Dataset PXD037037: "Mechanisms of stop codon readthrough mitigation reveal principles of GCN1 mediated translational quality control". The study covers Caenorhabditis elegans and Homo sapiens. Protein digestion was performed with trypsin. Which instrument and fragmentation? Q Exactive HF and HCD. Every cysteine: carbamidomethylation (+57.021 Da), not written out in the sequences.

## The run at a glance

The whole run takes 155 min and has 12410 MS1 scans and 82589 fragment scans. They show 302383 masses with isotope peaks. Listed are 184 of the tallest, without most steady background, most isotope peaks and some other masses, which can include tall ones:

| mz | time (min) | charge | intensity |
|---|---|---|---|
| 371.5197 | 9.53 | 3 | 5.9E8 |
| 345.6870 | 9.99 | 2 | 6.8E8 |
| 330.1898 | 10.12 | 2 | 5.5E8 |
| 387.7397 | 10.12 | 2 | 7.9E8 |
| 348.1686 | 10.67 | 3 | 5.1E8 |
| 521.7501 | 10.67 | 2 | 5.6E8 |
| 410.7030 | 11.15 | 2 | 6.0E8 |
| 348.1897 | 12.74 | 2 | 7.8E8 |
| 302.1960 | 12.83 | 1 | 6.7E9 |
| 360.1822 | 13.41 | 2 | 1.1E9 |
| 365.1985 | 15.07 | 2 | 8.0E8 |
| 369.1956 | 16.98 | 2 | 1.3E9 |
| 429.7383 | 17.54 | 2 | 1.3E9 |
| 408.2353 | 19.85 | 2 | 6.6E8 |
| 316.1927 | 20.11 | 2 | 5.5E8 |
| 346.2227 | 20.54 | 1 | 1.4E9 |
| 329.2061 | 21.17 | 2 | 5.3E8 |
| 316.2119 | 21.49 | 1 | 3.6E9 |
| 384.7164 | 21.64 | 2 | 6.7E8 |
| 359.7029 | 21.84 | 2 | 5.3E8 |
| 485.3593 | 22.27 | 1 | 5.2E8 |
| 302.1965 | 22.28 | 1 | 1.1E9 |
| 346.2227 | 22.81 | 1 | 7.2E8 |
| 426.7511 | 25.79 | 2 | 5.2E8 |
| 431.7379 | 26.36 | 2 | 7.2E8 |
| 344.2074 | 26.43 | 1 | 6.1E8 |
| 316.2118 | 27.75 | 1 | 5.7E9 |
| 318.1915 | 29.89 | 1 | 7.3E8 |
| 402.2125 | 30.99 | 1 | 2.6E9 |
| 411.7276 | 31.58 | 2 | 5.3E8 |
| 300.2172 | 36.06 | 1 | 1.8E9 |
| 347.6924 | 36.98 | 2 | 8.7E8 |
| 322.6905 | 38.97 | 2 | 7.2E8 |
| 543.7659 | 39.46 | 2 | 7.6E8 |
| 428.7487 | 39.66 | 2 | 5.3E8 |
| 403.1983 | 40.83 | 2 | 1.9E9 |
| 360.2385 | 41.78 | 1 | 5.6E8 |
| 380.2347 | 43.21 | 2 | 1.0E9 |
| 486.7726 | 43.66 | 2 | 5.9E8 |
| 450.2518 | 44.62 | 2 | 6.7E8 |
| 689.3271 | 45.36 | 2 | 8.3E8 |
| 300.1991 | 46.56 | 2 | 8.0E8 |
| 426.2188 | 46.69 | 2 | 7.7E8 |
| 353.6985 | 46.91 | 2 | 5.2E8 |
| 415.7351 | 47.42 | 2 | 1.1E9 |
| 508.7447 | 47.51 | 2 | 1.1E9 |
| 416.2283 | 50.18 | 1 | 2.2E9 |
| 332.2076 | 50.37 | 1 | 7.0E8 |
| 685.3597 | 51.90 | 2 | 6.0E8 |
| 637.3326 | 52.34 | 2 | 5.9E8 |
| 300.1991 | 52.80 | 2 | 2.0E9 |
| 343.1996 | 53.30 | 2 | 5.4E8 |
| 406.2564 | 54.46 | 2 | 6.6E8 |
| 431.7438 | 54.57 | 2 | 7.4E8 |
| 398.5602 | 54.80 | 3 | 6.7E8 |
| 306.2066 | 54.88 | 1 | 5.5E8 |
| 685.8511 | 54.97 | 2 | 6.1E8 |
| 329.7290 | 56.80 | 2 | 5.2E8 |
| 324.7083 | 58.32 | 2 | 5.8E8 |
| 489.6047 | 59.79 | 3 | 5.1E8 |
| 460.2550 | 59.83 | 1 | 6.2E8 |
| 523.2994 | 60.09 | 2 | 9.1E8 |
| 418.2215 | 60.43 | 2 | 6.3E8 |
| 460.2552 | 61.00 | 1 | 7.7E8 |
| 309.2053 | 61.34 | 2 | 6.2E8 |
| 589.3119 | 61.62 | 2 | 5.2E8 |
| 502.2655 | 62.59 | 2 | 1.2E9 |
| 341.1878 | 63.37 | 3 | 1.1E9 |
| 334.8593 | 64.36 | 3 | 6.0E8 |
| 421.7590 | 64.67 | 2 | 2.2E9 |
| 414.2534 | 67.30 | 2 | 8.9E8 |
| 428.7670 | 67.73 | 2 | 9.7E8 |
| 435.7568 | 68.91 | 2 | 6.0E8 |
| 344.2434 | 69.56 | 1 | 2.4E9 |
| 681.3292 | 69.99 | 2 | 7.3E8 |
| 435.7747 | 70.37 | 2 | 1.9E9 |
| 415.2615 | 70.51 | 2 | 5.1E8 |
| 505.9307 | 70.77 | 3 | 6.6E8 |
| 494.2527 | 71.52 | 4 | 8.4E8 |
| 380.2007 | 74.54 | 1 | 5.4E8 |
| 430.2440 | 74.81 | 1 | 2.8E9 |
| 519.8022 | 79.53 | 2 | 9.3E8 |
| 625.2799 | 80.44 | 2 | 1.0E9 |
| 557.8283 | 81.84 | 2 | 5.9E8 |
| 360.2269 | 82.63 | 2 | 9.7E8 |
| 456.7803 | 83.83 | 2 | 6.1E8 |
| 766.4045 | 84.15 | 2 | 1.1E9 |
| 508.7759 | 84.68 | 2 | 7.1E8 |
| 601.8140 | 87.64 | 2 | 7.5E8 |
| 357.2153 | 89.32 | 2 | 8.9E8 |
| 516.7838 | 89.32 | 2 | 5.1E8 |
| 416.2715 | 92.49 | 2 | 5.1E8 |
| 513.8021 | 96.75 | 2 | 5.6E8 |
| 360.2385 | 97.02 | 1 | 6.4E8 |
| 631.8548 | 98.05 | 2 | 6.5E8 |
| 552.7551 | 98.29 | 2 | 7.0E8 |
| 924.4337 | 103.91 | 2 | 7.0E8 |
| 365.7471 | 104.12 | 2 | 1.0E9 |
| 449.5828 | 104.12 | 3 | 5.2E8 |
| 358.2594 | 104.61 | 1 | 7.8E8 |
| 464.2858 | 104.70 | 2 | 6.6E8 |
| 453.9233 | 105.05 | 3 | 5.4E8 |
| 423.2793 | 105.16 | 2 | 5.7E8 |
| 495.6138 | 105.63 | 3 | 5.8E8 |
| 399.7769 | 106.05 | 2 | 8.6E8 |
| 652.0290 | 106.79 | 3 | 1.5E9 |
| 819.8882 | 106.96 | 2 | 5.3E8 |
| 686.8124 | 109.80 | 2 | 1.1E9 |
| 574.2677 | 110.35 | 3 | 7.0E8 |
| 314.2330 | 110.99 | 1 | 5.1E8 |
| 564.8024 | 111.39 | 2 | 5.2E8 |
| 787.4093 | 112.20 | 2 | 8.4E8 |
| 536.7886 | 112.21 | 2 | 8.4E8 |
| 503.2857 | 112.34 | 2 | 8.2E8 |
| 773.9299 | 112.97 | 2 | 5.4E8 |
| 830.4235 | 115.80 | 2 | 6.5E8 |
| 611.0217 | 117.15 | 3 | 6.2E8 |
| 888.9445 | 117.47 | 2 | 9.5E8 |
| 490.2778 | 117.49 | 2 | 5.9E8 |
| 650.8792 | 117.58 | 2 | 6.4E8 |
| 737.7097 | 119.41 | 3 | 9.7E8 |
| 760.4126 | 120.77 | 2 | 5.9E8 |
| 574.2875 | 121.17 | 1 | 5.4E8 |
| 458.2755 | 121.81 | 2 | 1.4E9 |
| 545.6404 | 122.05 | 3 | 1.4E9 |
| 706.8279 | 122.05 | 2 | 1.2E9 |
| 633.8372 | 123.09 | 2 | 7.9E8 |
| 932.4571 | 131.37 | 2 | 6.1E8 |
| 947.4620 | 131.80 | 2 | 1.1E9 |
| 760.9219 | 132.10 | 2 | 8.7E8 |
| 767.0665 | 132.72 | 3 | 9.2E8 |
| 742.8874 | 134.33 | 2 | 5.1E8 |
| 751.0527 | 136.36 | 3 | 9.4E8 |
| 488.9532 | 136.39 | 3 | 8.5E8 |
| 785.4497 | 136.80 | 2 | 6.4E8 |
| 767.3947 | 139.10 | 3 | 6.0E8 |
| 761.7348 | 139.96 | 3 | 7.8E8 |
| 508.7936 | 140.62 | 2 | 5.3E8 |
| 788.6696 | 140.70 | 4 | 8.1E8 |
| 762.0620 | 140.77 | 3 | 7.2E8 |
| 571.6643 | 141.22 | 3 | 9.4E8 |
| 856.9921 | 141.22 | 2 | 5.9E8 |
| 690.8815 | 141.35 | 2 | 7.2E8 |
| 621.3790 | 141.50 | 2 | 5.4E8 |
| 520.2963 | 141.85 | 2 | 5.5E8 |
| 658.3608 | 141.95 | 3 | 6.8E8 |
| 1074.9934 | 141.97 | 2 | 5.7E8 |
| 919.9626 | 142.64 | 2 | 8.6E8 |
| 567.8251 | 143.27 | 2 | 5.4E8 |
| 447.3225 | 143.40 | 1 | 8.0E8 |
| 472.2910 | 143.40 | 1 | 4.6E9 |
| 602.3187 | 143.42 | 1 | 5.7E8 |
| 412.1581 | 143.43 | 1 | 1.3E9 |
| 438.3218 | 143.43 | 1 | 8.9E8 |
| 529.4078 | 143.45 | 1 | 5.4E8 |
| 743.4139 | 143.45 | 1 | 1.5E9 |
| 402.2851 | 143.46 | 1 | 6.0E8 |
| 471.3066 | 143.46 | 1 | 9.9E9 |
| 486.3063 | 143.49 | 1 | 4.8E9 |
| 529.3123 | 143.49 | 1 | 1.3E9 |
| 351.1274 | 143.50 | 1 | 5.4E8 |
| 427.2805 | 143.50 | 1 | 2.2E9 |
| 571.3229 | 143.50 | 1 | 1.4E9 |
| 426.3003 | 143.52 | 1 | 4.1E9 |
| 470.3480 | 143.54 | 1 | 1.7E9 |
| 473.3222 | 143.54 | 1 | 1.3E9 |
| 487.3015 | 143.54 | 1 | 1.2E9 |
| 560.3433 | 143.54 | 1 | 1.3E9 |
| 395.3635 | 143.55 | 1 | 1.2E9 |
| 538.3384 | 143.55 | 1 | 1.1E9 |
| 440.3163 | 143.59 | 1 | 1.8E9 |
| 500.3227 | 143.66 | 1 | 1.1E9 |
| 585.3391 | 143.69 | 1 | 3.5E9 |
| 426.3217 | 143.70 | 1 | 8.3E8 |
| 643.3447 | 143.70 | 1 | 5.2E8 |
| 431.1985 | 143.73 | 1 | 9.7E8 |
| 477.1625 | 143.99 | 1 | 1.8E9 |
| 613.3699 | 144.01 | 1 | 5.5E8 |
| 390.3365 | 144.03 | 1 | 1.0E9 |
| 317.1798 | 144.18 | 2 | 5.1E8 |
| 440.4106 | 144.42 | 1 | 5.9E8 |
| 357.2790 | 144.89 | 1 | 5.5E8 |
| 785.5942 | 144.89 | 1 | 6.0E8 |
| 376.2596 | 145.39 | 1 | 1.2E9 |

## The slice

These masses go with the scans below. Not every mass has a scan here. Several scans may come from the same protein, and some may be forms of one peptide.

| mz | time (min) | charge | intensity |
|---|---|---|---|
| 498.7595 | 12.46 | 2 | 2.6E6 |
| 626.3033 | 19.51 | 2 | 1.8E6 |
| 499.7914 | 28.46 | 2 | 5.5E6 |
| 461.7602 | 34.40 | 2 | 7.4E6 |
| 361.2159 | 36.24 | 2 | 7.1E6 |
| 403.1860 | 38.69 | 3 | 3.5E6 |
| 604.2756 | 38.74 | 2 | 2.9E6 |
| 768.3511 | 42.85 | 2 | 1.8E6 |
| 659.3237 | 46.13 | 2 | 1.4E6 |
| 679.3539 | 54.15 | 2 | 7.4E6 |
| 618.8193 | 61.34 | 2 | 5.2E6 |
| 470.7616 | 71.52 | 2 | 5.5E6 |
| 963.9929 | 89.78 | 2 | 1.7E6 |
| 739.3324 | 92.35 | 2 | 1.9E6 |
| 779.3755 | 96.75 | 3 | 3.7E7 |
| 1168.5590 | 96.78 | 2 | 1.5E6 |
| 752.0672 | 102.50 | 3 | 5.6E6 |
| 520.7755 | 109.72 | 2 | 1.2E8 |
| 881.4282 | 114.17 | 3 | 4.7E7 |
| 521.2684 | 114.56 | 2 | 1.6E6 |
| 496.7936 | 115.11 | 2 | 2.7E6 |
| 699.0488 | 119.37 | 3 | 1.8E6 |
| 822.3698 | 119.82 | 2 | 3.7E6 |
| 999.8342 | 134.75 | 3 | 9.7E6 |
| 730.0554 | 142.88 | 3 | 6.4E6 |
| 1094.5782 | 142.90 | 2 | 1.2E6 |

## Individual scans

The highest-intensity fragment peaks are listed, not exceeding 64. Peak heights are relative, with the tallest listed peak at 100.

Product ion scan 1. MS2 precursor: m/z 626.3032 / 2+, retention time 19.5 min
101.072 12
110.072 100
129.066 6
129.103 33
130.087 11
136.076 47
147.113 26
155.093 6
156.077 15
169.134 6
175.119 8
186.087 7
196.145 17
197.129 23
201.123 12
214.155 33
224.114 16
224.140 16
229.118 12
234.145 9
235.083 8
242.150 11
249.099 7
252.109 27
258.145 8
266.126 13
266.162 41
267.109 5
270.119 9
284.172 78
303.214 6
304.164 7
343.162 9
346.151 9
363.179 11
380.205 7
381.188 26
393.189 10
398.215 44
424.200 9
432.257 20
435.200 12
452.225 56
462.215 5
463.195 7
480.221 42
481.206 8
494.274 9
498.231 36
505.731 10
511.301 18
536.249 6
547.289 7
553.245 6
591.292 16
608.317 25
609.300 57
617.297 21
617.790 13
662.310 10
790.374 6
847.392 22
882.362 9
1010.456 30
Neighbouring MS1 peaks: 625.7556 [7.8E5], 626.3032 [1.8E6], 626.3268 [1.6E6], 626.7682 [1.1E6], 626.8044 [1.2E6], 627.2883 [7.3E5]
Peak identities:
- 147.113: y1 +K
- 303.214: y2 +R
- 432.257: y3 +E
- 547.289: y4 +D
- 662.310: y5 +D
- 790.374: y6 +Q
- 847.392: y7 +G
- 424.200: y7 2+
- 1010.456: y8 +Y
- 505.731: y8 2+
- 242.150: b2 +QL
- 553.245: b9 2+
- 129.103: y1-H2O
- 130.087: y1-NH3
- 224.140: b2-H2O
- 101.072: a1
- 214.155: a2
- 617.297: precursor-H2O 2+
- 617.790: precursor-NH3 2+
- 136.076: imm(Y)
Ranked matches: {"QLYGQDDERK": "99%"}
Source protein: Prion-like (glutamine/asparagine-rich) domain bearing protein pqn-59 (pqn-59, O61708)

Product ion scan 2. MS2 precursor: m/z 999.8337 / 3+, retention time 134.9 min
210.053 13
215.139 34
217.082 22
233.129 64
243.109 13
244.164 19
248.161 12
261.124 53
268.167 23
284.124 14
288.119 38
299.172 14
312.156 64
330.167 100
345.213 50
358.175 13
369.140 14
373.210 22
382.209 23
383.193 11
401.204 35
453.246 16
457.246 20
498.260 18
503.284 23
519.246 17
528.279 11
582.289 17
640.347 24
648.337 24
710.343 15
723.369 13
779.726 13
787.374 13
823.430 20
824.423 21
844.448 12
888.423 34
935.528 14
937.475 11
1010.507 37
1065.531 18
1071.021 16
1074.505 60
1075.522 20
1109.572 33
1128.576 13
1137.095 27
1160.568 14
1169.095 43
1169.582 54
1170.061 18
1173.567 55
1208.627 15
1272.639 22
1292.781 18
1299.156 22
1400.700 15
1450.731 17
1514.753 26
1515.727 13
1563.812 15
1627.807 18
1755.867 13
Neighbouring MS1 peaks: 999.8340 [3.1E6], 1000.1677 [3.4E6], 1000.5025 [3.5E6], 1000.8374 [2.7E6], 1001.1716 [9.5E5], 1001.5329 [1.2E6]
Peak identities:
- 248.161: y2 +TK
- 345.213: y3 +P
- 503.284: y5 +GT
- 640.347: y6 +H
- 787.374: y7 +M(+15.99)
- 888.423: y8 +T
- 1074.505: y9 +W
- 1173.567: y10 +V
- 1272.639: y11 +V
- 1400.700: y12 +Q
- 1514.753: y13 +N
- 1627.807: y14 +L
- 1755.867: y15 +Q
- 1071.021: y19 2+
- 1169.095: y21 2+ +PV
- 1299.156: y23 2+ +PY
- 215.139: b2 +IT
- 330.167: b3 +D
- 401.204: b4 +A
- 498.260: b5 +P
- 824.423: y8-CH4SO
- 1010.507: y9-CH4SO
- 1109.572: y10-CH4SO
- 1137.095: y21-CH4SO 2+
- 1160.568: y21-NH3 2+
- 312.156: b3-H2O
- 383.193: b4-H2O
- 373.210: a4
- 217.082: internal TD
- 233.129: internal PY-CO
- 243.109: internal NQ
- 261.124: internal PY
- 268.167: internal PVA
- 284.124: internal DAP
- 288.119: internal TDA
- 358.175: internal PYP
- 382.209: internal PVAN
- 453.246: internal PVANA
- 457.246: internal PYPV
- 528.279: internal PYPVA
- 582.289: internal PVANAE
Ranked matches: {"ITDAPYPVANAEQLNQVVWTM(+15.99)HGTPTK": "99%"}
Source protein: Ig-like domain-containing protein (igcm-3, A7LPD6)

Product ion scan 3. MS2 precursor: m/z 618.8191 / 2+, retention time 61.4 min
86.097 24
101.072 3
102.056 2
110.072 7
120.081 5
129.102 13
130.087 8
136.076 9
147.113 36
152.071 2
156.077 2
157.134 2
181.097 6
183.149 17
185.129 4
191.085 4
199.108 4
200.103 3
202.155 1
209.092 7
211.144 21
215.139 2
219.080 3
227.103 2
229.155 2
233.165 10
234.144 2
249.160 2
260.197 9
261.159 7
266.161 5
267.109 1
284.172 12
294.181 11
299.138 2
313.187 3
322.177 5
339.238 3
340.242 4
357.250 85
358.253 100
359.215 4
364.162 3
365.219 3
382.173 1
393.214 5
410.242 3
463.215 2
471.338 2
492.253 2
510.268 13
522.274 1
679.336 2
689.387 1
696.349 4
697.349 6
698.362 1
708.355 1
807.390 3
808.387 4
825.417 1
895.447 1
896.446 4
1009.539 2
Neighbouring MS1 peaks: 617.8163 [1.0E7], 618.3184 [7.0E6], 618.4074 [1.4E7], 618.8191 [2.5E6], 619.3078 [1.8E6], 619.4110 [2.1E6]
Peak identities: no ion series assigned
Ranked matches: no reliable match

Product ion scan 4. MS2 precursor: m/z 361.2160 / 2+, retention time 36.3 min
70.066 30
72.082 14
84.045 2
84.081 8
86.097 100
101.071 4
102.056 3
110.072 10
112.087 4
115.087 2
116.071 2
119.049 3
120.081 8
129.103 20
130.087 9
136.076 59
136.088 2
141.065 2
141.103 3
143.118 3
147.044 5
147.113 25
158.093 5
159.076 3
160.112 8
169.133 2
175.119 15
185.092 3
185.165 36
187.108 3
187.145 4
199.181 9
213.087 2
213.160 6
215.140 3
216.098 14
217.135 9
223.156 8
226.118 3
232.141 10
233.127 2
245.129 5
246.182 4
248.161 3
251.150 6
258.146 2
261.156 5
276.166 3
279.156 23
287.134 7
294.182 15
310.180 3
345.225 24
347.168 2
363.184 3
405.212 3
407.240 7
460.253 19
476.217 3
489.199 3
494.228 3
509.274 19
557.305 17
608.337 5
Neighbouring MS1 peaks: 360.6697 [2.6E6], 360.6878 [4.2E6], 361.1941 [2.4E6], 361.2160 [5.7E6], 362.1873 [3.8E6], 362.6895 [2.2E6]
Peak identities: no ion series assigned
Ranked matches: no confident match

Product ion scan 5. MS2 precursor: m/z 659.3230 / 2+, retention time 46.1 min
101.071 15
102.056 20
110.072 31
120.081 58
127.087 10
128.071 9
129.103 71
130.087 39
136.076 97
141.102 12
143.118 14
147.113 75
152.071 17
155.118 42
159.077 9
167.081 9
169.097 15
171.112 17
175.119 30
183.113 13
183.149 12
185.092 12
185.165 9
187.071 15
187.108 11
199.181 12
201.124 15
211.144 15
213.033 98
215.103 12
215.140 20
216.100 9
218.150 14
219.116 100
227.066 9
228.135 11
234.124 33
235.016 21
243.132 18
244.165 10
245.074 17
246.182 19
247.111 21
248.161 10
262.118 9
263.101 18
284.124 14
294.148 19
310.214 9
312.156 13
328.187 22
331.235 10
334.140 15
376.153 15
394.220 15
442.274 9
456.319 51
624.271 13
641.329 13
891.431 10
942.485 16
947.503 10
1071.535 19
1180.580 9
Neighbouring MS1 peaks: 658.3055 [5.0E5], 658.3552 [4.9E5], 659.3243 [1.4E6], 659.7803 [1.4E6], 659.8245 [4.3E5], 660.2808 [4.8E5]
Peak identities:
- 147.113: y1 +K
- 246.182: y2 +V
- 456.319: y4 +PL
- 942.485: y8
- 1071.535: y9 +E
- 247.111: b2 +M(+15.99)V
- 376.153: b3 +E
- 129.103: y1-H2O
- 130.087: y1-NH3
- 183.113: b2-CH4SO
- 312.156: b3-CH4SO
- 219.116: a2
- 310.214: internal PLV
- 101.071: imm(Q)
- 102.056: imm(E)
Ranked matches: {"M(+15.99)VENDEQPLVK": "99%"}
Source protein: Peroxisomal biogenesis factor 3 (prx-3, Q18028)

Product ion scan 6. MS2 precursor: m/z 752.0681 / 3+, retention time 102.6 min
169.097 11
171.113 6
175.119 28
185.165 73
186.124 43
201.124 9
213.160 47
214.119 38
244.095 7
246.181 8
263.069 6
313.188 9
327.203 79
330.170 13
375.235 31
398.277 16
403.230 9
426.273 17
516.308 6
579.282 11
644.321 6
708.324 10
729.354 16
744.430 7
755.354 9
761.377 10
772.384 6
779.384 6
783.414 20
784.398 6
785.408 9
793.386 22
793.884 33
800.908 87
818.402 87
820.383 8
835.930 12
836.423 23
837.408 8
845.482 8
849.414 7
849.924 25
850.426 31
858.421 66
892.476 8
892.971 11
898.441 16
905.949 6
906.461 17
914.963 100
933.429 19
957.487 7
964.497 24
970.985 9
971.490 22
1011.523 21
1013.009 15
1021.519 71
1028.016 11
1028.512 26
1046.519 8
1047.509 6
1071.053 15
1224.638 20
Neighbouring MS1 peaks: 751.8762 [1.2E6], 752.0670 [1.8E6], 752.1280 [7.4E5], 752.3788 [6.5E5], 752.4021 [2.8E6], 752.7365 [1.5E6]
Peak identities:
- 175.119: y1 +R
- 375.235: y3 +VT
- 761.377: y7
- 818.402: y8 +G
- 933.429: y9 +D
- 1046.519: y10 +I
- 800.908: y15 2+
- 858.421: y16 2+ +D
- 914.963: y17 2+ +I
- 964.497: y18 2+ +V
- 1021.519: y19 2+ +N
- 1071.053: y20 2+ +V
- 213.160: b2 +IV
- 327.203: b3 +N
- 426.273: b4 +V
- 1028.512: y10-H2O
- 579.282: y11-NH3 2+
- 849.414: y16-H2O 2+
- 905.949: y17-H2O 2+
- 1013.009: y19-NH3 2+
- 185.165: a2
- 398.277: a4
- 186.124: internal VN-CO
- 201.124: internal VT
- 214.119: internal VN
- 313.188: internal VNV
Ranked matches: {"IVNVIDGNRVQIDGPSSDVTR": "99%"}
Source protein: Large ribosomal subunit protein eL14 (rpl-14, Q9XVE9)

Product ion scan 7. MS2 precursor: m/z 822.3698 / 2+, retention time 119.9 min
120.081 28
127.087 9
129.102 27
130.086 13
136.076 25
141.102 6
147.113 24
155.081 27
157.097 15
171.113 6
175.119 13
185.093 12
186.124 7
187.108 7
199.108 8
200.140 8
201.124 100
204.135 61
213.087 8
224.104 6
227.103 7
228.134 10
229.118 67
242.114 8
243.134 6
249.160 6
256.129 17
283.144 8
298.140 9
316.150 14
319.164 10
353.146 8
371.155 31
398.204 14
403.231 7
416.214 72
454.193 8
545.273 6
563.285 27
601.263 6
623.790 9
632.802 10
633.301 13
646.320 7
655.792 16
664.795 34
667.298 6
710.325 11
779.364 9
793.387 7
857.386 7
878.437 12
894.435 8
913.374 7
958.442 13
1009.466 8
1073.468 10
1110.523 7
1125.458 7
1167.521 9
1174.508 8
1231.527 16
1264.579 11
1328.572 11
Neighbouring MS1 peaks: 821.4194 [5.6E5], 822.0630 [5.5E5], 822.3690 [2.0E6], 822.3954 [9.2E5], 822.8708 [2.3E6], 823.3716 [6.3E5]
Peak identities:
- 147.113: y1 +K
- 204.135: y2 +G
- 319.164: y3 +D
- 416.214: y4 +P
- 563.285: y5 +F
- 710.325: y6 +M(+15.99)
- 857.386: y7 +F
- 958.442: y8 +T
- 1073.468: y9 +D
- 1174.508: y10 +T
- 1231.527: y11 +G
- 1328.572: y12 +P
- 664.795: y12 2+
- 229.118: b2 +DL
- 316.150: b3 +S
- 129.102: y1-H2O
- 130.086: y1-NH3
- 186.124: y2-H2O
- 187.108: y2-NH3
- 398.204: y4-H2O
- 545.273: y5-H2O
- 646.320: y6-CH4SO
- 793.387: y7-CH4SO
- 894.435: y8-CH4SO
- 1009.466: y9-CH4SO
- 1264.579: y12-CH4SO
- 655.792: y12-H2O 2+
- 298.140: b3-H2O
- 201.124: a2
- 127.087: internal PG-CO
- 155.081: internal PG
- 157.097: internal SP-CO
- 185.093: internal SP
- 213.087: internal PD
- 224.104: internal SPG-H2O
- 242.114: internal SPG
- 256.129: internal PGT
- 371.155: internal PGTD
- 120.081: imm(F)
Ranked matches: {"DLSPGTDTFM(+15.99)FPDGK": "99%"}
Source protein: Tumor susceptibility gene 101 protein (tsg-101, O76258)

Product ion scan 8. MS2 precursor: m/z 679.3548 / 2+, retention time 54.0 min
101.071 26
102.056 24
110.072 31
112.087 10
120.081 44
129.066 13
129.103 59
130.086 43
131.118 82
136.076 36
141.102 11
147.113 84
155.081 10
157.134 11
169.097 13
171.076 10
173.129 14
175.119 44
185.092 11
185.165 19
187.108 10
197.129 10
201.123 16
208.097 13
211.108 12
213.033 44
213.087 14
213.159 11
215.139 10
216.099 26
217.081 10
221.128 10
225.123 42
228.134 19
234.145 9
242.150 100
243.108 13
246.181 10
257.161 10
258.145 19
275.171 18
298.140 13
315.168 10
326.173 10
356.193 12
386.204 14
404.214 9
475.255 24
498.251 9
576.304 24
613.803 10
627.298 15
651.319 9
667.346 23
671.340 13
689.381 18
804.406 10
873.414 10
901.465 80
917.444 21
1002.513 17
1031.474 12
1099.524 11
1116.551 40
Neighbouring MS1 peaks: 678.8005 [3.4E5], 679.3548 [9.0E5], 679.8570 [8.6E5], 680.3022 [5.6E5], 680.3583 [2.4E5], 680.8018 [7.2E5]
Peak identities:
- 147.113: y1 +K
- 275.171: y2 +Q
- 404.214: y3 +E
- 475.255: y4 +A
- 576.304: y5 +T
- 689.381: y6 +L
- 804.406: y7 +D
- 901.465: y8 +P
- 1002.513: y9 +T
- 1116.551: y10 +N
- 242.150: b2 +LQ
- 356.193: b3 +N
- 129.103: y1-H2O
- 130.086: y1-NH3
- 257.161: y2-H2O
- 258.145: y2-NH3
- 386.204: y3-H2O
- 1099.524: y10-NH3
- 613.803: y11-H2O 2+
- 225.123: b2-NH3
- 651.319: b6-H2O
- 185.092: internal PD-CO
- 197.129: internal LT-H2O
- 213.087: internal PD
- 215.139: internal LT
- 216.099: internal NT
- 243.108: internal QN
- 326.173: internal PDL
- 627.298: internal PDLTAE
- 101.071: imm(Q)
- 102.056: imm(E)
Ranked matches: {"LQNTPDLTAEQK": "99%"}
Source protein: Peroxisomal biogenesis factor 3 (prx-3, Q18028)

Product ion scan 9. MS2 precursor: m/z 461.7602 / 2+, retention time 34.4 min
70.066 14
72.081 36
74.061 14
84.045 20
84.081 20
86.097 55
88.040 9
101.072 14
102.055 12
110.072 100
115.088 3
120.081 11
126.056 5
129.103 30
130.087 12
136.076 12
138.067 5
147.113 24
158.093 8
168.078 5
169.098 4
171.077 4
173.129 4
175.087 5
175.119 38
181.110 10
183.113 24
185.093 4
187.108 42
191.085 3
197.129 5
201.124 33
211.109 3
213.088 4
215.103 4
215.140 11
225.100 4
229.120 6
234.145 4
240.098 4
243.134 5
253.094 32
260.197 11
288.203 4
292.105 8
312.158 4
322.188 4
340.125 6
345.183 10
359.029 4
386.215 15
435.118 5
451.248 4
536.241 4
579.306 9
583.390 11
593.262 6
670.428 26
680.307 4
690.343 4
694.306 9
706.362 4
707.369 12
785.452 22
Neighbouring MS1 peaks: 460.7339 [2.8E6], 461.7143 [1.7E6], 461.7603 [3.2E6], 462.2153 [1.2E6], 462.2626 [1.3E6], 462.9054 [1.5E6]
Peak identities:
- 175.119: y1 +R
- 288.203: y2 +L
- 583.390: y5 +PVV
- 670.428: y6 +S
- 785.452: y7 +D
- 253.094: b2 +HD
- 340.125: b3 +S
- 536.241: b5 +PV
- 158.093: y1-NH3
- 225.100: a2
- 185.093: internal SP
- 197.129: internal PV
- 70.066: imm(P)
- 72.081: imm(V)
- 86.097: imm(L/I)
- 88.040: imm(D)
- 110.072: imm(H)
Ranked matches: {"HDSPVVLR": "99%"}
Source protein: Putative aldehyde dehydrogenase family 7 member A1 homolog (alh-9, P46562)

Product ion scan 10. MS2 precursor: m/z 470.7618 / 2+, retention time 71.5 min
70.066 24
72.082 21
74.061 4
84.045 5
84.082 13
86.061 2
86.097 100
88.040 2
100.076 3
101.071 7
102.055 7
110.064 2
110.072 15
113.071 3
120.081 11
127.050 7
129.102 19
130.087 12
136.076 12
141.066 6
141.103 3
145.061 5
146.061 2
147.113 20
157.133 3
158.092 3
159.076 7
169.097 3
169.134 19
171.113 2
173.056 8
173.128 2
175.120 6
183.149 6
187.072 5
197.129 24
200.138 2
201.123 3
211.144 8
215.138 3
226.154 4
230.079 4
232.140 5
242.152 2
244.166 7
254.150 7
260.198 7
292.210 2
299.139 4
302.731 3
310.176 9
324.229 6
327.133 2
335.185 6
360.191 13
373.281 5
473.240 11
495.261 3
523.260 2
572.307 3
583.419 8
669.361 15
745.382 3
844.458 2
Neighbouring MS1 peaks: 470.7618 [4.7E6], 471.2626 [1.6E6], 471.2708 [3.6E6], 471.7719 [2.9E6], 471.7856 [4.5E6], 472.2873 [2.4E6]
Peak identities:
- 147.113: y1 +K
- 310.176: y2 +Y
- 473.240: y3 +Y
- 572.307: y4 +V
- 669.361: y5 +P
- 335.185: y5 2+
- 159.076: b2 +GT
- 129.102: y1-H2O
- 130.087: y1-NH3
- 141.066: b2-H2O
- 254.150: b3-H2O
- 244.166: a3
- 169.134: internal PV-CO
- 183.149: internal IP-CO
- 197.129: internal PV
- 211.144: internal IP
- 215.138: internal TI
- 299.139: internal YY-CO
- 327.133: internal YY
- 360.191: internal PVY
- 70.066: imm(P)
- 72.082: imm(V)
- 74.061: imm(T)
- 84.082: imm(K-NH3)
- 86.097: imm(L/I)
- 136.076: imm(Y)
Ranked matches: {"GTIPVYYK": "99%"}
Source protein: Tumor susceptibility gene 101 protein (tsg-101, O76258)

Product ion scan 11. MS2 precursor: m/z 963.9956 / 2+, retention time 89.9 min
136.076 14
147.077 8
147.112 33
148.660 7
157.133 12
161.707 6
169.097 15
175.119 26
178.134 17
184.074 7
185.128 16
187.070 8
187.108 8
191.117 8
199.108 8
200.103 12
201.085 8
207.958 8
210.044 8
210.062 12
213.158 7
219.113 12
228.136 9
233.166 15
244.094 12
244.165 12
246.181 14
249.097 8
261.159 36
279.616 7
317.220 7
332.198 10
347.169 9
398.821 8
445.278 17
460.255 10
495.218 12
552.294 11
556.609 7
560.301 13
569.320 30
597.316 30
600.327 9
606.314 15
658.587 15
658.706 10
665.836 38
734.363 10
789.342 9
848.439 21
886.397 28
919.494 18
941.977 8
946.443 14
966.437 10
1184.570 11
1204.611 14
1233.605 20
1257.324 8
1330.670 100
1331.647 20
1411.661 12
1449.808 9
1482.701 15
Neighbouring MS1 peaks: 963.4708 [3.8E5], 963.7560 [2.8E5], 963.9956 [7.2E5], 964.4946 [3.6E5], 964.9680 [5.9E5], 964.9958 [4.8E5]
Peak identities:
- 147.112: y1 +K
- 246.181: y2 +V
- 317.220: y3 +A
- 445.278: y4 +Q
- 560.301: y5 +D
- 1233.605: y11
- 1330.670: y12 +P
- 665.836: y12 2+
- 734.363: y13 2+ +H
- 261.159: b2 +LF
- 332.198: b3 +A
- 460.255: b4 +Q
- 597.316: b5 +H
- 1204.611: b11
- 1482.701: b13 +YD
- 233.166: a2
- 569.320: a5
- 191.117: internal FA-CO
- 200.103: internal AQ
- 219.113: internal FA
- 244.094: internal DQ
- 347.169: internal FAQ
- 136.076: imm(Y)
Ranked matches: {"LFAQHPPEVNAYDQAVK": "99%"}
Source protein: Ig-like domain-containing protein (igcm-3, A7LPD6)

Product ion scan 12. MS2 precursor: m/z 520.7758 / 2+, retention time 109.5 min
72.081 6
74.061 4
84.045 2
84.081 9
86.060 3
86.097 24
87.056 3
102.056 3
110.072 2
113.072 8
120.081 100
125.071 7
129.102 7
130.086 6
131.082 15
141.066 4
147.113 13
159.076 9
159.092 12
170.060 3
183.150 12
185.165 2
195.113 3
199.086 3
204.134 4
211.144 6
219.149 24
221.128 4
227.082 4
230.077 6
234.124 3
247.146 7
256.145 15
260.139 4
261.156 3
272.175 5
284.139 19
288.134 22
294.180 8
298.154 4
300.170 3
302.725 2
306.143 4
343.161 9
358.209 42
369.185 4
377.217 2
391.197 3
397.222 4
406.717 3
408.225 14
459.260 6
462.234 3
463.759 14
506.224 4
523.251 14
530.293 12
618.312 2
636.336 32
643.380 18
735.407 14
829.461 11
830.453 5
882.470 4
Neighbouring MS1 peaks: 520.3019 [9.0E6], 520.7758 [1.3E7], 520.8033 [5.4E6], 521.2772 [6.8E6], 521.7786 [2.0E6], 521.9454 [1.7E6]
Peak identities:
- 147.113: y1 +K
- 294.180: y2 +F
- 408.225: y3 +N
- 523.251: y4 +D
- 636.336: y5 +L
- 735.407: y6 +V
- 882.470: y7 +F
- 159.076: b2 +GT
- 306.143: b3 +F
- 129.102: y1-H2O
- 130.086: y1-NH3
- 391.197: y3-NH3
- 506.224: y4-NH3
- 141.066: b2-H2O
- 288.134: b3-H2O
- 131.082: a2
- 219.149: internal FV-CO
- 230.077: internal DN
- 247.146: internal FV
- 343.161: internal LDN
- 72.081: imm(V)
- 74.061: imm(T)
- 84.081: imm(K-NH3)
- 86.097: imm(L/I)
- 87.056: imm(N)
- 120.081: imm(F)
Ranked matches: {"GTFVLDNFK": "99%"}
Source protein: Probable elongation factor 1-gamma (eef-1G, P54412)

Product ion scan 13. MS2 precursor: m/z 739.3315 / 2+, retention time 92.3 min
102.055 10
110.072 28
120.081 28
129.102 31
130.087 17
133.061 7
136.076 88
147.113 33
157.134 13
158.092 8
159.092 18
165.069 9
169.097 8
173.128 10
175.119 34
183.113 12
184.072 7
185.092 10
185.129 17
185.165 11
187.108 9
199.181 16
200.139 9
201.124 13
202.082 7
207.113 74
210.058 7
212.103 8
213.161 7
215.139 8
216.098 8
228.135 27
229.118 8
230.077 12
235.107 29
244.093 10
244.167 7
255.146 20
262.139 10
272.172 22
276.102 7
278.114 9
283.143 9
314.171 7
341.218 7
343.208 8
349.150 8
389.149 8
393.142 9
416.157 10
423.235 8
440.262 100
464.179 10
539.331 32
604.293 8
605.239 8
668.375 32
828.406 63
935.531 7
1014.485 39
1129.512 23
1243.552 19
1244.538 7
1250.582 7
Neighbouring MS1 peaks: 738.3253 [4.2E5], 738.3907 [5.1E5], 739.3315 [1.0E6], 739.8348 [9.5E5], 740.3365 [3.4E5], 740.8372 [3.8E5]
Peak identities:
- 175.119: y1 +R
- 272.172: y2 +P
- 343.208: y3 +A
- 440.262: y4 +P
- 539.331: y5 +V
- 668.375: y6 +E
- 828.406: y7 +C
- 1014.485: y8 +W
- 1129.512: y9 +D
- 1243.552: y10 +N
- 235.107: b2 +AY
- 349.150: b3 +N
- 464.179: b4 +D
- 158.092: y1-NH3
- 255.146: y2-NH3
- 423.235: y4-NH3
- 207.113: a2
- 169.097: internal PA
- 201.124: internal EV-CO
- 202.082: internal ND-CO
- 229.118: internal EV
- 230.077: internal ND
- 278.114: internal YN
- 389.149: internal CEV
- 393.142: internal YND
- 416.157: internal NDW
- 102.055: imm(E)
- 136.076: imm(Y)
- 159.092: imm(W)
Ranked matches: {"AYNDWCEVPAPR": "99%"}
Source protein: Putative aldehyde dehydrogenase family 7 member A1 homolog (alh-9, P46562)

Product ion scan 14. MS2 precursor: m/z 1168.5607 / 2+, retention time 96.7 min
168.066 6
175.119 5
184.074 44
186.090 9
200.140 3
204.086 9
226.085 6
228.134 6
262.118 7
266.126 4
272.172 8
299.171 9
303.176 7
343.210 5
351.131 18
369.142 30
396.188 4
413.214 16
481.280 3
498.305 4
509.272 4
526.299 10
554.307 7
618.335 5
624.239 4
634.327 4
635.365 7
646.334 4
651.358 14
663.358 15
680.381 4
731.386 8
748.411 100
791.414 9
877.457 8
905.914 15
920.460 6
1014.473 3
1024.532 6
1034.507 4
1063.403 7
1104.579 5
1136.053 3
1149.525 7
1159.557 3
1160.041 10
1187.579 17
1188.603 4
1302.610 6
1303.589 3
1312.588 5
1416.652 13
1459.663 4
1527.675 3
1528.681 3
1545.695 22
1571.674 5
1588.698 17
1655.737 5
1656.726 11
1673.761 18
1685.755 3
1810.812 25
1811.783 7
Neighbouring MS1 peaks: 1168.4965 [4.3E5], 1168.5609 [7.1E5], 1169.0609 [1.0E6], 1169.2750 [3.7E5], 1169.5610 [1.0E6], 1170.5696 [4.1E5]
Peak identities:
- 175.119: y1 +R
- 272.172: y2 +P
- 343.210: y3 +A
- 554.307: y5 +PN
- 651.358: y6 +P
- 748.411: y7 +P
- 877.457: y8 +E
- 1024.532: y9 +F
- 1187.579: y10 +Y
- 1302.610: y11 +D
- 1416.652: y12 +N
- 1545.695: y13 +E
- 1673.761: y14 +Q
- 1810.812: y15 +H
- 905.914: y15 2+
- 186.090: b2 +AN
- 299.171: b3 +L
- 413.214: b4 +N
- 526.299: b5 +I
- 663.358: b6 +H
- 791.414: b7 +Q
- 920.460: b8 +E
- 1034.507: b9 +N
- 1149.525: b10 +D
- 1312.588: b11 +Y
- 1459.663: b12 +F
- 1588.698: b13 +E
- 1685.755: b14 +P
- 634.327: y6-NH3
- 731.386: y7-NH3
- 1527.675: y13-H2O
- 1528.681: y13-NH3
- 1655.737: y14-H2O
- 1656.726: y14-NH3
- 396.188: b4-NH3
- 509.272: b5-NH3
- 646.334: b6-NH3
- 1571.674: b13-NH3
- 498.305: a5
- 635.365: a6
- 1159.557: precursor-H2O 2+
- 1160.041: precursor-NH3 2+
- 200.140: internal NL-CO
- 228.134: internal NL
- 266.126: internal HQ
Ranked matches: {"ANLNIHQENDYFEPPPNAPR": "99%"}
Source protein: Ig-like domain-containing protein (igcm-3, A7LPD6)

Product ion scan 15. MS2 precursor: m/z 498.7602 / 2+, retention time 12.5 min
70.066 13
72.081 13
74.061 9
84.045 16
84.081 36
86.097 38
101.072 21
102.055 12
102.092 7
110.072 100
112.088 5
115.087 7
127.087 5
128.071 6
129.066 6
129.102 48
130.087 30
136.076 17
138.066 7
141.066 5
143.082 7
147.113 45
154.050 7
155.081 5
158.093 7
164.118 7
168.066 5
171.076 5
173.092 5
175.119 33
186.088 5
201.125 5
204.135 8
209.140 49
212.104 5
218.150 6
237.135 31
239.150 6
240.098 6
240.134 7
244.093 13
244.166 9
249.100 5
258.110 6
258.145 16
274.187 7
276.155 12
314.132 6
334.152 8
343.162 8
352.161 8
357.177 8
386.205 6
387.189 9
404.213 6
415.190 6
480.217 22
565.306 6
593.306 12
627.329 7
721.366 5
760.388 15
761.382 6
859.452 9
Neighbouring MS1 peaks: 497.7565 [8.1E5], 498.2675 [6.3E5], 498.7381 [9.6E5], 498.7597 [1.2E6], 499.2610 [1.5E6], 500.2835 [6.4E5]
Peak identities:
- 147.113: y1 +K
- 276.155: y2 +E
- 404.213: y3 +Q
- 760.388: y6 +DQI
- 859.452: y7 +V
- 237.135: b2 +HV
- 352.161: b3 +D
- 480.217: b4 +Q
- 593.306: b5 +I
- 721.366: b6 +Q
- 129.102: y1-H2O
- 130.087: y1-NH3
- 258.145: y2-H2O
- 386.205: y3-H2O
- 387.189: y3-NH3
- 334.152: b3-H2O
- 209.140: a2
- 565.306: a5
- 240.098: internal QE-H2O
- 244.093: internal DQ
- 258.110: internal QE
- 343.162: internal VDQ
- 357.177: internal DQI
- 72.081: imm(V)
- 84.045: imm(E-H2O)
- 84.081: imm(K-NH3)
- 86.097: imm(L/I)
- 101.072: imm(Q)
- 102.055: imm(E)
- 110.072: imm(H)
Ranked matches: {"HVDQIQEK": "99%"}
Source protein: Exocyst complex component 2 (sec-5, Q22706)

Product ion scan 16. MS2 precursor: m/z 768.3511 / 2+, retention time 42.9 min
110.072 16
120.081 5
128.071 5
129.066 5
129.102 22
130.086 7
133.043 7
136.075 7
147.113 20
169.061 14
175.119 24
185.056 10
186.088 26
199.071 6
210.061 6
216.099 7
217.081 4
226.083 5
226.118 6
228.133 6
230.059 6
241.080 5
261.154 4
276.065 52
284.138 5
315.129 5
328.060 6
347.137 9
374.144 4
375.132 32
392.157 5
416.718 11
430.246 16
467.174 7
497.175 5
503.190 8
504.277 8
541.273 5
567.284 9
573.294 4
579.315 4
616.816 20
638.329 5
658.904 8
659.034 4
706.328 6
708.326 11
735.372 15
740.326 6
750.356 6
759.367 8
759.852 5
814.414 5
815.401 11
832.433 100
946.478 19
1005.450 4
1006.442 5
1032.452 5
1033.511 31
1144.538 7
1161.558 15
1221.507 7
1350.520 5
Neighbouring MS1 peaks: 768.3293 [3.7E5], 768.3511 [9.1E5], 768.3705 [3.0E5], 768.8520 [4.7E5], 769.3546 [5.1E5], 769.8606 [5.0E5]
Peak identities:
- 175.119: y1 +R
- 567.284: y4 +TQY
- 638.329: y5 +A
- 735.372: y6 +P
- 832.433: y7 +P
- 416.718: y7 2+
- 946.478: y8 +N
- 1033.511: y9 +S
- 1161.558: y10 +Q
- 276.065: b2 +CD
- 375.132: b3 +V
- 503.190: b4 +Q
- 814.414: y7-H2O
- 815.401: y7-NH3
- 1144.538: y10-NH3
- 133.043: a1
- 347.137: a3
- 216.099: internal QS
- 228.133: internal VQ
- 136.075: imm(Y)
Ranked matches: {"CDVQSNPPATQYR": "99%"}
Source protein: Ig-like domain-containing protein (igcm-3, A7LPD6)

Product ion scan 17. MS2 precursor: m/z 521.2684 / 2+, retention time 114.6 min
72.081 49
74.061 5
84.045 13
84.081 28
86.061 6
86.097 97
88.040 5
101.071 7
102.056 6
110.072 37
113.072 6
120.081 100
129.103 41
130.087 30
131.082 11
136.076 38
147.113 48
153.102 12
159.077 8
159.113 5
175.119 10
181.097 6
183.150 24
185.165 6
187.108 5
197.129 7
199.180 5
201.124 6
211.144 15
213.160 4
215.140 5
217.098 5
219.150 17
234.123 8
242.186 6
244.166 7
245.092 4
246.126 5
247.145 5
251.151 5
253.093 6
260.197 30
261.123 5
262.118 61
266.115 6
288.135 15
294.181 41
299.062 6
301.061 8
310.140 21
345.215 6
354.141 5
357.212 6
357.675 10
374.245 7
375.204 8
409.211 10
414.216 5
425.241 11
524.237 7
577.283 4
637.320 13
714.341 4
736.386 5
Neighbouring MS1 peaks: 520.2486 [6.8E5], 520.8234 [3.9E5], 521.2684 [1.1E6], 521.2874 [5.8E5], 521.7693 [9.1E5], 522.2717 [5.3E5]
Relative to scan 12, this peptide measures about 0.99 Da heavier. The peaks in common include that scan's b2, y1 and y2. Moved by the same mass: that scan's y3 to 409.211, y4 to 524.237, y5 to 637.320, y6 to 736.386.
Peak identities:
- 147.113: y1 +K
- 294.181: y2 +F
- 409.211: y3 +N(+0.98)
- 524.237: y4 +D
- 637.320: y5 +L
- 736.386: y6 +V
- 159.077: b2 +GT
- 129.103: y1-H2O
- 130.087: y1-NH3
- 288.135: b3-H2O
- 131.082: a2
- 185.165: internal VL-CO
- 213.160: internal VL
- 219.150: internal FV-CO
- 247.145: internal FV
- 72.081: imm(V)
- 74.061: imm(T)
- 84.081: imm(K-NH3)
- 86.097: imm(L/I)
- 88.040: imm(D)
- 120.081: imm(F)
Ranked matches: {"GTFVLDN(+0.98)FK": "99%"}
Source protein: Probable elongation factor 1-gamma (eef-1G, P54412)

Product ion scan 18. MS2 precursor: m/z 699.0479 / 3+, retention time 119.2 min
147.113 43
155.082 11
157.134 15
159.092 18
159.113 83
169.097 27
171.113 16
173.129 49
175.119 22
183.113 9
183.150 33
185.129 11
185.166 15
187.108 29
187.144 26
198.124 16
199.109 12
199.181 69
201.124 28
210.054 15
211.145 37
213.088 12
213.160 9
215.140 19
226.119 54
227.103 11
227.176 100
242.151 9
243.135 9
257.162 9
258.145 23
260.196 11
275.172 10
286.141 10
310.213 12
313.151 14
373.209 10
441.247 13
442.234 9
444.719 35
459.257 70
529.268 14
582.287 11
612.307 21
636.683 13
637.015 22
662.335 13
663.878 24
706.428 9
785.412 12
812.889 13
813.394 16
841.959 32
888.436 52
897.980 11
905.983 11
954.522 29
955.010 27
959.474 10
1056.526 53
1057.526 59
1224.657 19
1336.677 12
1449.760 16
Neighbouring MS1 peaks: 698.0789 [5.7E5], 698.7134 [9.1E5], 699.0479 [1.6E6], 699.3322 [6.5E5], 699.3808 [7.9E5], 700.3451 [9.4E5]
Peak identities:
- 147.113: y1 +K
- 275.172: y2 +Q
- 459.257: y4 +PS
- 663.878: y12 2+
- 785.412: y14 2+ +QD
- 841.959: y15 2+ +I
- 905.983: y16 2+ +Q
- 954.522: y17 2+ +P
- 636.683: y17 3+
- 187.108: b2 +SV
- 257.162: y2-H2O
- 258.145: y2-NH3
- 441.247: y4-H2O
- 442.234: y4-NH3
- 169.097: b2-H2O
- 159.113: a2
- 242.151: internal ALG
- 313.151: internal PSQ
- 582.287: internal PQIQD
- 637.015: y17 3+ 13C
Ranked matches: {"SVPQIQDERDALGLLPSQK picked at isotope +1": "90%"}
Source protein: Exocyst complex component 2 (sec-5, Q22706)

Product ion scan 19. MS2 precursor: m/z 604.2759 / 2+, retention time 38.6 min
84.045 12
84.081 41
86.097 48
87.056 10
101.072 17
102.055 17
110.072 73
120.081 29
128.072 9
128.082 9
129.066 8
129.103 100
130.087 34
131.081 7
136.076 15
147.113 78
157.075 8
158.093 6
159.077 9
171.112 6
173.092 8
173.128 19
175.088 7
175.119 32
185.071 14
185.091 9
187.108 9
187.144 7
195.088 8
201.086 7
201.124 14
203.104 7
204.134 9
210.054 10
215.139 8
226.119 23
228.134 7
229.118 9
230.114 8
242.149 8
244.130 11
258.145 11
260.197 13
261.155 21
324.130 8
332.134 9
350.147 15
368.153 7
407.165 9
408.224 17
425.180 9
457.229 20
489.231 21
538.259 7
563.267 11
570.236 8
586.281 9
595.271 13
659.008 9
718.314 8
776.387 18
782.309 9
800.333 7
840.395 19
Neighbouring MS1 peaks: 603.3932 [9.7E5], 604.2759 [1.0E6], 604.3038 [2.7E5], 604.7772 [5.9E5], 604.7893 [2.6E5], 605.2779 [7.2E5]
Peak identities:
- 147.113: y1 +K
- 261.155: y2 +N
- 408.224: y3 +F
- 840.395: y7
- 489.231: y8 2+ +H
- 368.153: b3 +ETH
- 425.180: b4 +G
- 538.259: b5 +L
- 800.333: b7 +M(+15.99)D
- 129.103: y1-H2O
- 130.087: y1-NH3
- 244.130: y2-NH3
- 457.229: y8-CH4SO 2+
- 350.147: b3-H2O
- 407.165: b4-H2O
- 782.309: b7-H2O
- 102.055: a1
- 203.104: a2
- 595.271: precursor-H2O 2+
- 171.112: internal GL
- 195.088: internal HG
- 84.045: imm(E-H2O)
- 84.081: imm(K-NH3)
- 86.097: imm(L/I)
- 87.056: imm(N)
- 110.072: imm(H)
- 120.081: imm(F)
Ranked matches: {"ETHGLM(+15.99)DFNK": "99%"}
Source protein: Prion-like (glutamine/asparagine-rich) domain bearing protein pqn-59 (pqn-59, O61708)

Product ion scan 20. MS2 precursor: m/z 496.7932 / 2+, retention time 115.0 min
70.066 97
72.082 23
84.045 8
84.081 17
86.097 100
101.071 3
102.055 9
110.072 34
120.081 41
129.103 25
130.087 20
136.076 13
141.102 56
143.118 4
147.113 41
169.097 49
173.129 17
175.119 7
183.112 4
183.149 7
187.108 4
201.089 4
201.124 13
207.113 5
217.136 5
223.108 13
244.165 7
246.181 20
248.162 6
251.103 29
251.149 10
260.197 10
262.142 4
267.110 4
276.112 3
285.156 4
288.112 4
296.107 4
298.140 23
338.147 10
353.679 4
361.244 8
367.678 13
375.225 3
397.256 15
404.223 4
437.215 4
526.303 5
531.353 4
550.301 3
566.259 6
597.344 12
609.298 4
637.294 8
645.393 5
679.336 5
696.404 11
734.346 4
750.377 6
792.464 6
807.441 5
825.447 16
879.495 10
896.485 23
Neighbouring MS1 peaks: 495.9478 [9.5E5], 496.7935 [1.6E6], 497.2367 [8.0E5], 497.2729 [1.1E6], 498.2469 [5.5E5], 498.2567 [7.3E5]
Peak identities:
- 147.113: y1 +K
- 248.162: y2 +T
- 361.244: y3 +L
- 531.353: y5 +GL
- 645.393: y6 +N
- 792.464: y7 +F
- 879.495: y8 +S
- 201.124: b2 +IS
- 129.103: y1-H2O
- 130.087: y1-NH3
- 183.112: b2-H2O
- 173.129: a2
- 285.156: internal NGL
- 84.081: imm(K-NH3)
- 86.097: imm(L/I)
- 120.081: imm(F)
Ranked matches: {"ISFNGLLTK": "95%"}
Source protein: Peroxisomal biogenesis factor 3 (prx-3, Q18028)

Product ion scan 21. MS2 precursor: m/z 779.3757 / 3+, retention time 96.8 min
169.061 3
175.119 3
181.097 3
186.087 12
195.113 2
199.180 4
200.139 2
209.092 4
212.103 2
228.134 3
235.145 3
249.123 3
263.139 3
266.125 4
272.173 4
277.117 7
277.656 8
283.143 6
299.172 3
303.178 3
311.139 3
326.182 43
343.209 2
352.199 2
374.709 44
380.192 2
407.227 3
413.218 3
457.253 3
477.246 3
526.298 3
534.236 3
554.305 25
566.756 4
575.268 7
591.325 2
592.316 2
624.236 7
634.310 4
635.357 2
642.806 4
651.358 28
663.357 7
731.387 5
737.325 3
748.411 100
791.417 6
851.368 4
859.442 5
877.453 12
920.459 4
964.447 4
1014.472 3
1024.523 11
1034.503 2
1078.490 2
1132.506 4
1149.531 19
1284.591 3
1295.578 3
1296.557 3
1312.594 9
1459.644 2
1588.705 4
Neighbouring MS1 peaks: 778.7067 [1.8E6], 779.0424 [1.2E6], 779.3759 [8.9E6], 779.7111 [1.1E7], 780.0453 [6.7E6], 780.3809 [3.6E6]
Same neutral mass as scan 14, at another charge and at about the same time. The peaks in common include scan 14's y1, y2, y3, y5, y6, y7, y8 and y9.
Peak identities:
- 175.119: y1 +R
- 272.173: y2 +P
- 343.209: y3 +A
- 457.253: y4 +N
- 554.305: y5 +P
- 277.656: y5 2+
- 651.358: y6 +P
- 326.182: y6 2+
- 748.411: y7 +P
- 374.709: y7 2+
- 877.453: y8 +E
- 1024.523: y9 +F
- 186.087: b2 +AN
- 299.172: b3 +L
- 413.218: b4 +N
- 526.298: b5 +I
- 663.357: b6 +H
- 791.417: b7 +Q
- 920.459: b8 +E
- 1034.503: b9 +N
- 1149.531: b10 +D
- 575.268: b10 2+
- 1312.594: b11 +Y
- 1588.705: b13 +FE
- 731.387: y7-NH3
- 859.442: y8-H2O
- 1284.591: y11-H2O
- 642.806: y11-H2O 2+
- 169.061: b2-NH3
- 1132.506: b10-NH3
- 566.756: b10-NH3 2+
- 1295.578: b11-NH3
- 195.113: internal PP
- 200.139: internal NL-CO
- 212.103: internal PN
- 228.134: internal NL
- 249.123: internal FE-CO
- 266.125: internal HQ
- 277.117: internal FE
- 283.143: internal PNA
- 311.139: internal YF
- 380.192: internal PPNA
- 477.246: internal PPPNA
Ranked matches: {"ANLNIHQENDYFEPPPNAPR": "99%"}
Source protein: Ig-like domain-containing protein (igcm-3, A7LPD6)

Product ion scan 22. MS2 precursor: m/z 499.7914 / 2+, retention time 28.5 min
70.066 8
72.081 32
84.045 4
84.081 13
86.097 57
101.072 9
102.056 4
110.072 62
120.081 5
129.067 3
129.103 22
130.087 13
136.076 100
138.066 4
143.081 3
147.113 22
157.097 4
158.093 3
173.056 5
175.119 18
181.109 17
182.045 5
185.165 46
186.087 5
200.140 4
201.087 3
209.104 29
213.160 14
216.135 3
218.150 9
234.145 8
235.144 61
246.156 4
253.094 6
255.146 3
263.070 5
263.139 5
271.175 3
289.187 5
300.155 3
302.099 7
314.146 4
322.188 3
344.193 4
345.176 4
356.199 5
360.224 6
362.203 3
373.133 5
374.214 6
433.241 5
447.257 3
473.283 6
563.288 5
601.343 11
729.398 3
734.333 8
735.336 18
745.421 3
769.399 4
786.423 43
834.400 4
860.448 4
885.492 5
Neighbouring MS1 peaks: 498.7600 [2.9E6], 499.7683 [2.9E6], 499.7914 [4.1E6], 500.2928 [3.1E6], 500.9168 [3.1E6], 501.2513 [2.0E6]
Peak identities:
- 175.119: y1 +R
- 246.156: y2 +A
- 374.214: y3 +Q
- 473.283: y4 +V
- 601.343: y5 +Q
- 729.398: y6 +Q
- 786.423: y7 +G
- 885.492: y8 +V
- 213.160: b2 +IV
- 158.093: y1-NH3
- 769.399: y7-NH3
- 185.165: a2
- 314.146: internal GQQ
- 72.081: imm(V)
- 84.045: imm(Q-NH3)
- 86.097: imm(L/I)
- 101.072: imm(Q)
Ranked matches: {"IVGQQVQAR": "99%"}
Source protein: Putative aldehyde dehydrogenase family 7 member A1 homolog (alh-9, P46562)

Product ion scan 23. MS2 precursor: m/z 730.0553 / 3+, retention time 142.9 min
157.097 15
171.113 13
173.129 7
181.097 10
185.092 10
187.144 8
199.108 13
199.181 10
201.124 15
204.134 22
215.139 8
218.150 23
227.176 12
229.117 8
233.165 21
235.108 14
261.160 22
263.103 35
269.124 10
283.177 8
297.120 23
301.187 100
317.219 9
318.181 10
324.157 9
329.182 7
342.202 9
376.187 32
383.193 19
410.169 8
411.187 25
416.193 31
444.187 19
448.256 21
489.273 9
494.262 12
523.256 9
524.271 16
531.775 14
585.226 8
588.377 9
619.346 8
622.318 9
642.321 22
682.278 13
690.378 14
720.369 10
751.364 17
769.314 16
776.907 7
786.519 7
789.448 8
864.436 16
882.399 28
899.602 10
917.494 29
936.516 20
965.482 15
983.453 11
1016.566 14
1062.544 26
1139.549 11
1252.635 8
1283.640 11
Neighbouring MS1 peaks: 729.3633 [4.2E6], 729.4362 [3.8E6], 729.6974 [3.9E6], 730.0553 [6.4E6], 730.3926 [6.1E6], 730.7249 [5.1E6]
Peak identities:
- 204.134: y2 +GK
- 301.187: y3 +P
- 448.256: y4 +F
- 1283.640: y13
- 642.321: y13 2+
- 720.369: y15 2+ +GV
- 776.907: y16 2+ +L
- 263.103: b2 +FD
- 376.187: b3 +I
- 489.273: b4 +L
- 283.177: y3-H2O
- 235.108: a2
- 318.181: internal FLG
- 342.202: internal DIL
Ranked matches: {"FDILFLGVGPDGHTASIFPGK": "90%"}
Source protein: Putative 6-phosphogluconolactonase (Y57G11C.3, O18229)

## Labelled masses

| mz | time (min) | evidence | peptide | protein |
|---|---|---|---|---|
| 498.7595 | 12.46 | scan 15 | HVDQIQEK | sec-5 |
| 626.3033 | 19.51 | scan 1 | QLYGQDDERK | pqn-59 |
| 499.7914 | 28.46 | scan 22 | IVGQQVQAR | alh-9 |
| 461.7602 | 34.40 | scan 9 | HDSPVVLR | alh-9 |
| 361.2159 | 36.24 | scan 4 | no label | - |
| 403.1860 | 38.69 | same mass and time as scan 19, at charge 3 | ETHGLM(+15.99)DFNK | pqn-59 |
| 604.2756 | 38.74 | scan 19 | ETHGLM(+15.99)DFNK | pqn-59 |
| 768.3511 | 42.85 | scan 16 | CDVQSNPPATQYR | igcm-3 |
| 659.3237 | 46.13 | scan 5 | M(+15.99)VENDEQPLVK | prx-3 |
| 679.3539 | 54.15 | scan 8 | LQNTPDLTAEQK | prx-3 |
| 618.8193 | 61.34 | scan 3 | no label | - |
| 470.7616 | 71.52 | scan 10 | GTIPVYYK | tsg-101 |
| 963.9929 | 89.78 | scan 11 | LFAQHPPEVNAYDQAVK | igcm-3 |
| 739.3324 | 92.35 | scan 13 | AYNDWCEVPAPR | alh-9 |
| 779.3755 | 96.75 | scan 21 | ANLNIHQENDYFEPPPNAPR | igcm-3 |
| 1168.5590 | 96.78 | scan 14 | ANLNIHQENDYFEPPPNAPR | igcm-3 |
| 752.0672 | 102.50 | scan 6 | IVNVIDGNRVQIDGPSSDVTR | rpl-14 |
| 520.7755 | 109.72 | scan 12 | GTFVLDNFK | eef-1G |
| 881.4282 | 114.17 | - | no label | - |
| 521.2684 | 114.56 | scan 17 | GTFVLDN(+0.98)FK | eef-1G |
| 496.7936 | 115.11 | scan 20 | ISFNGLLTK | prx-3 |
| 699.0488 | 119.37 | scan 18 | SVPQIQDERDALGLLPSQK picked at isotope +1 | sec-5 |
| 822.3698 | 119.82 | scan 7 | DLSPGTDTFM(+15.99)FPDGK | tsg-101 |
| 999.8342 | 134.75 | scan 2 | ITDAPYPVANAEQLNQVVWTM(+15.99)HGTPTK | igcm-3 |
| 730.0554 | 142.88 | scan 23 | FDILFLGVGPDGHTASIFPGK | Y57G11C.3 |
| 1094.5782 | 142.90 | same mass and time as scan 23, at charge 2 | FDILFLGVGPDGHTASIFPGK | Y57G11C.3 |

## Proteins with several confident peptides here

- Scans 1 and 19: 2 peptides of Prion-like (glutamine/asparagine-rich) domain bearing protein pqn-59 (pqn-59, O61708). These scans cover residues 587-596 and 663-672 of its 712 residues.
- Scans 2, 11, 14, 16 and 21: 4 peptides of Ig-like domain-containing protein (igcm-3, A7LPD6). These scans cover residues 30-56, 189-201 and 546-582 of its 591 residues.
- Scans 5, 8 and 20: 3 peptides of Peroxisomal biogenesis factor 3 (prx-3, Q18028). These scans cover residues 93-104, 245-253 and 303-313 of its 353 residues.
- Scans 7 and 10: 2 peptides of Tumor susceptibility gene 101 protein (tsg-101, O76258). These scans cover residues 34-48 and 57-64 of its 425 residues.
- Scans 9, 13 and 22: 3 peptides of Putative aldehyde dehydrogenase family 7 member A1 homolog (alh-9, P46562). These scans cover residues 88-99, 271-279 and 411-418 of its 531 residues.
- Scans 15 and 18: 2 peptides of Exocyst complex component 2 (sec-5, Q22706). These scans cover residues 126-144 and 701-708 of its 884 residues.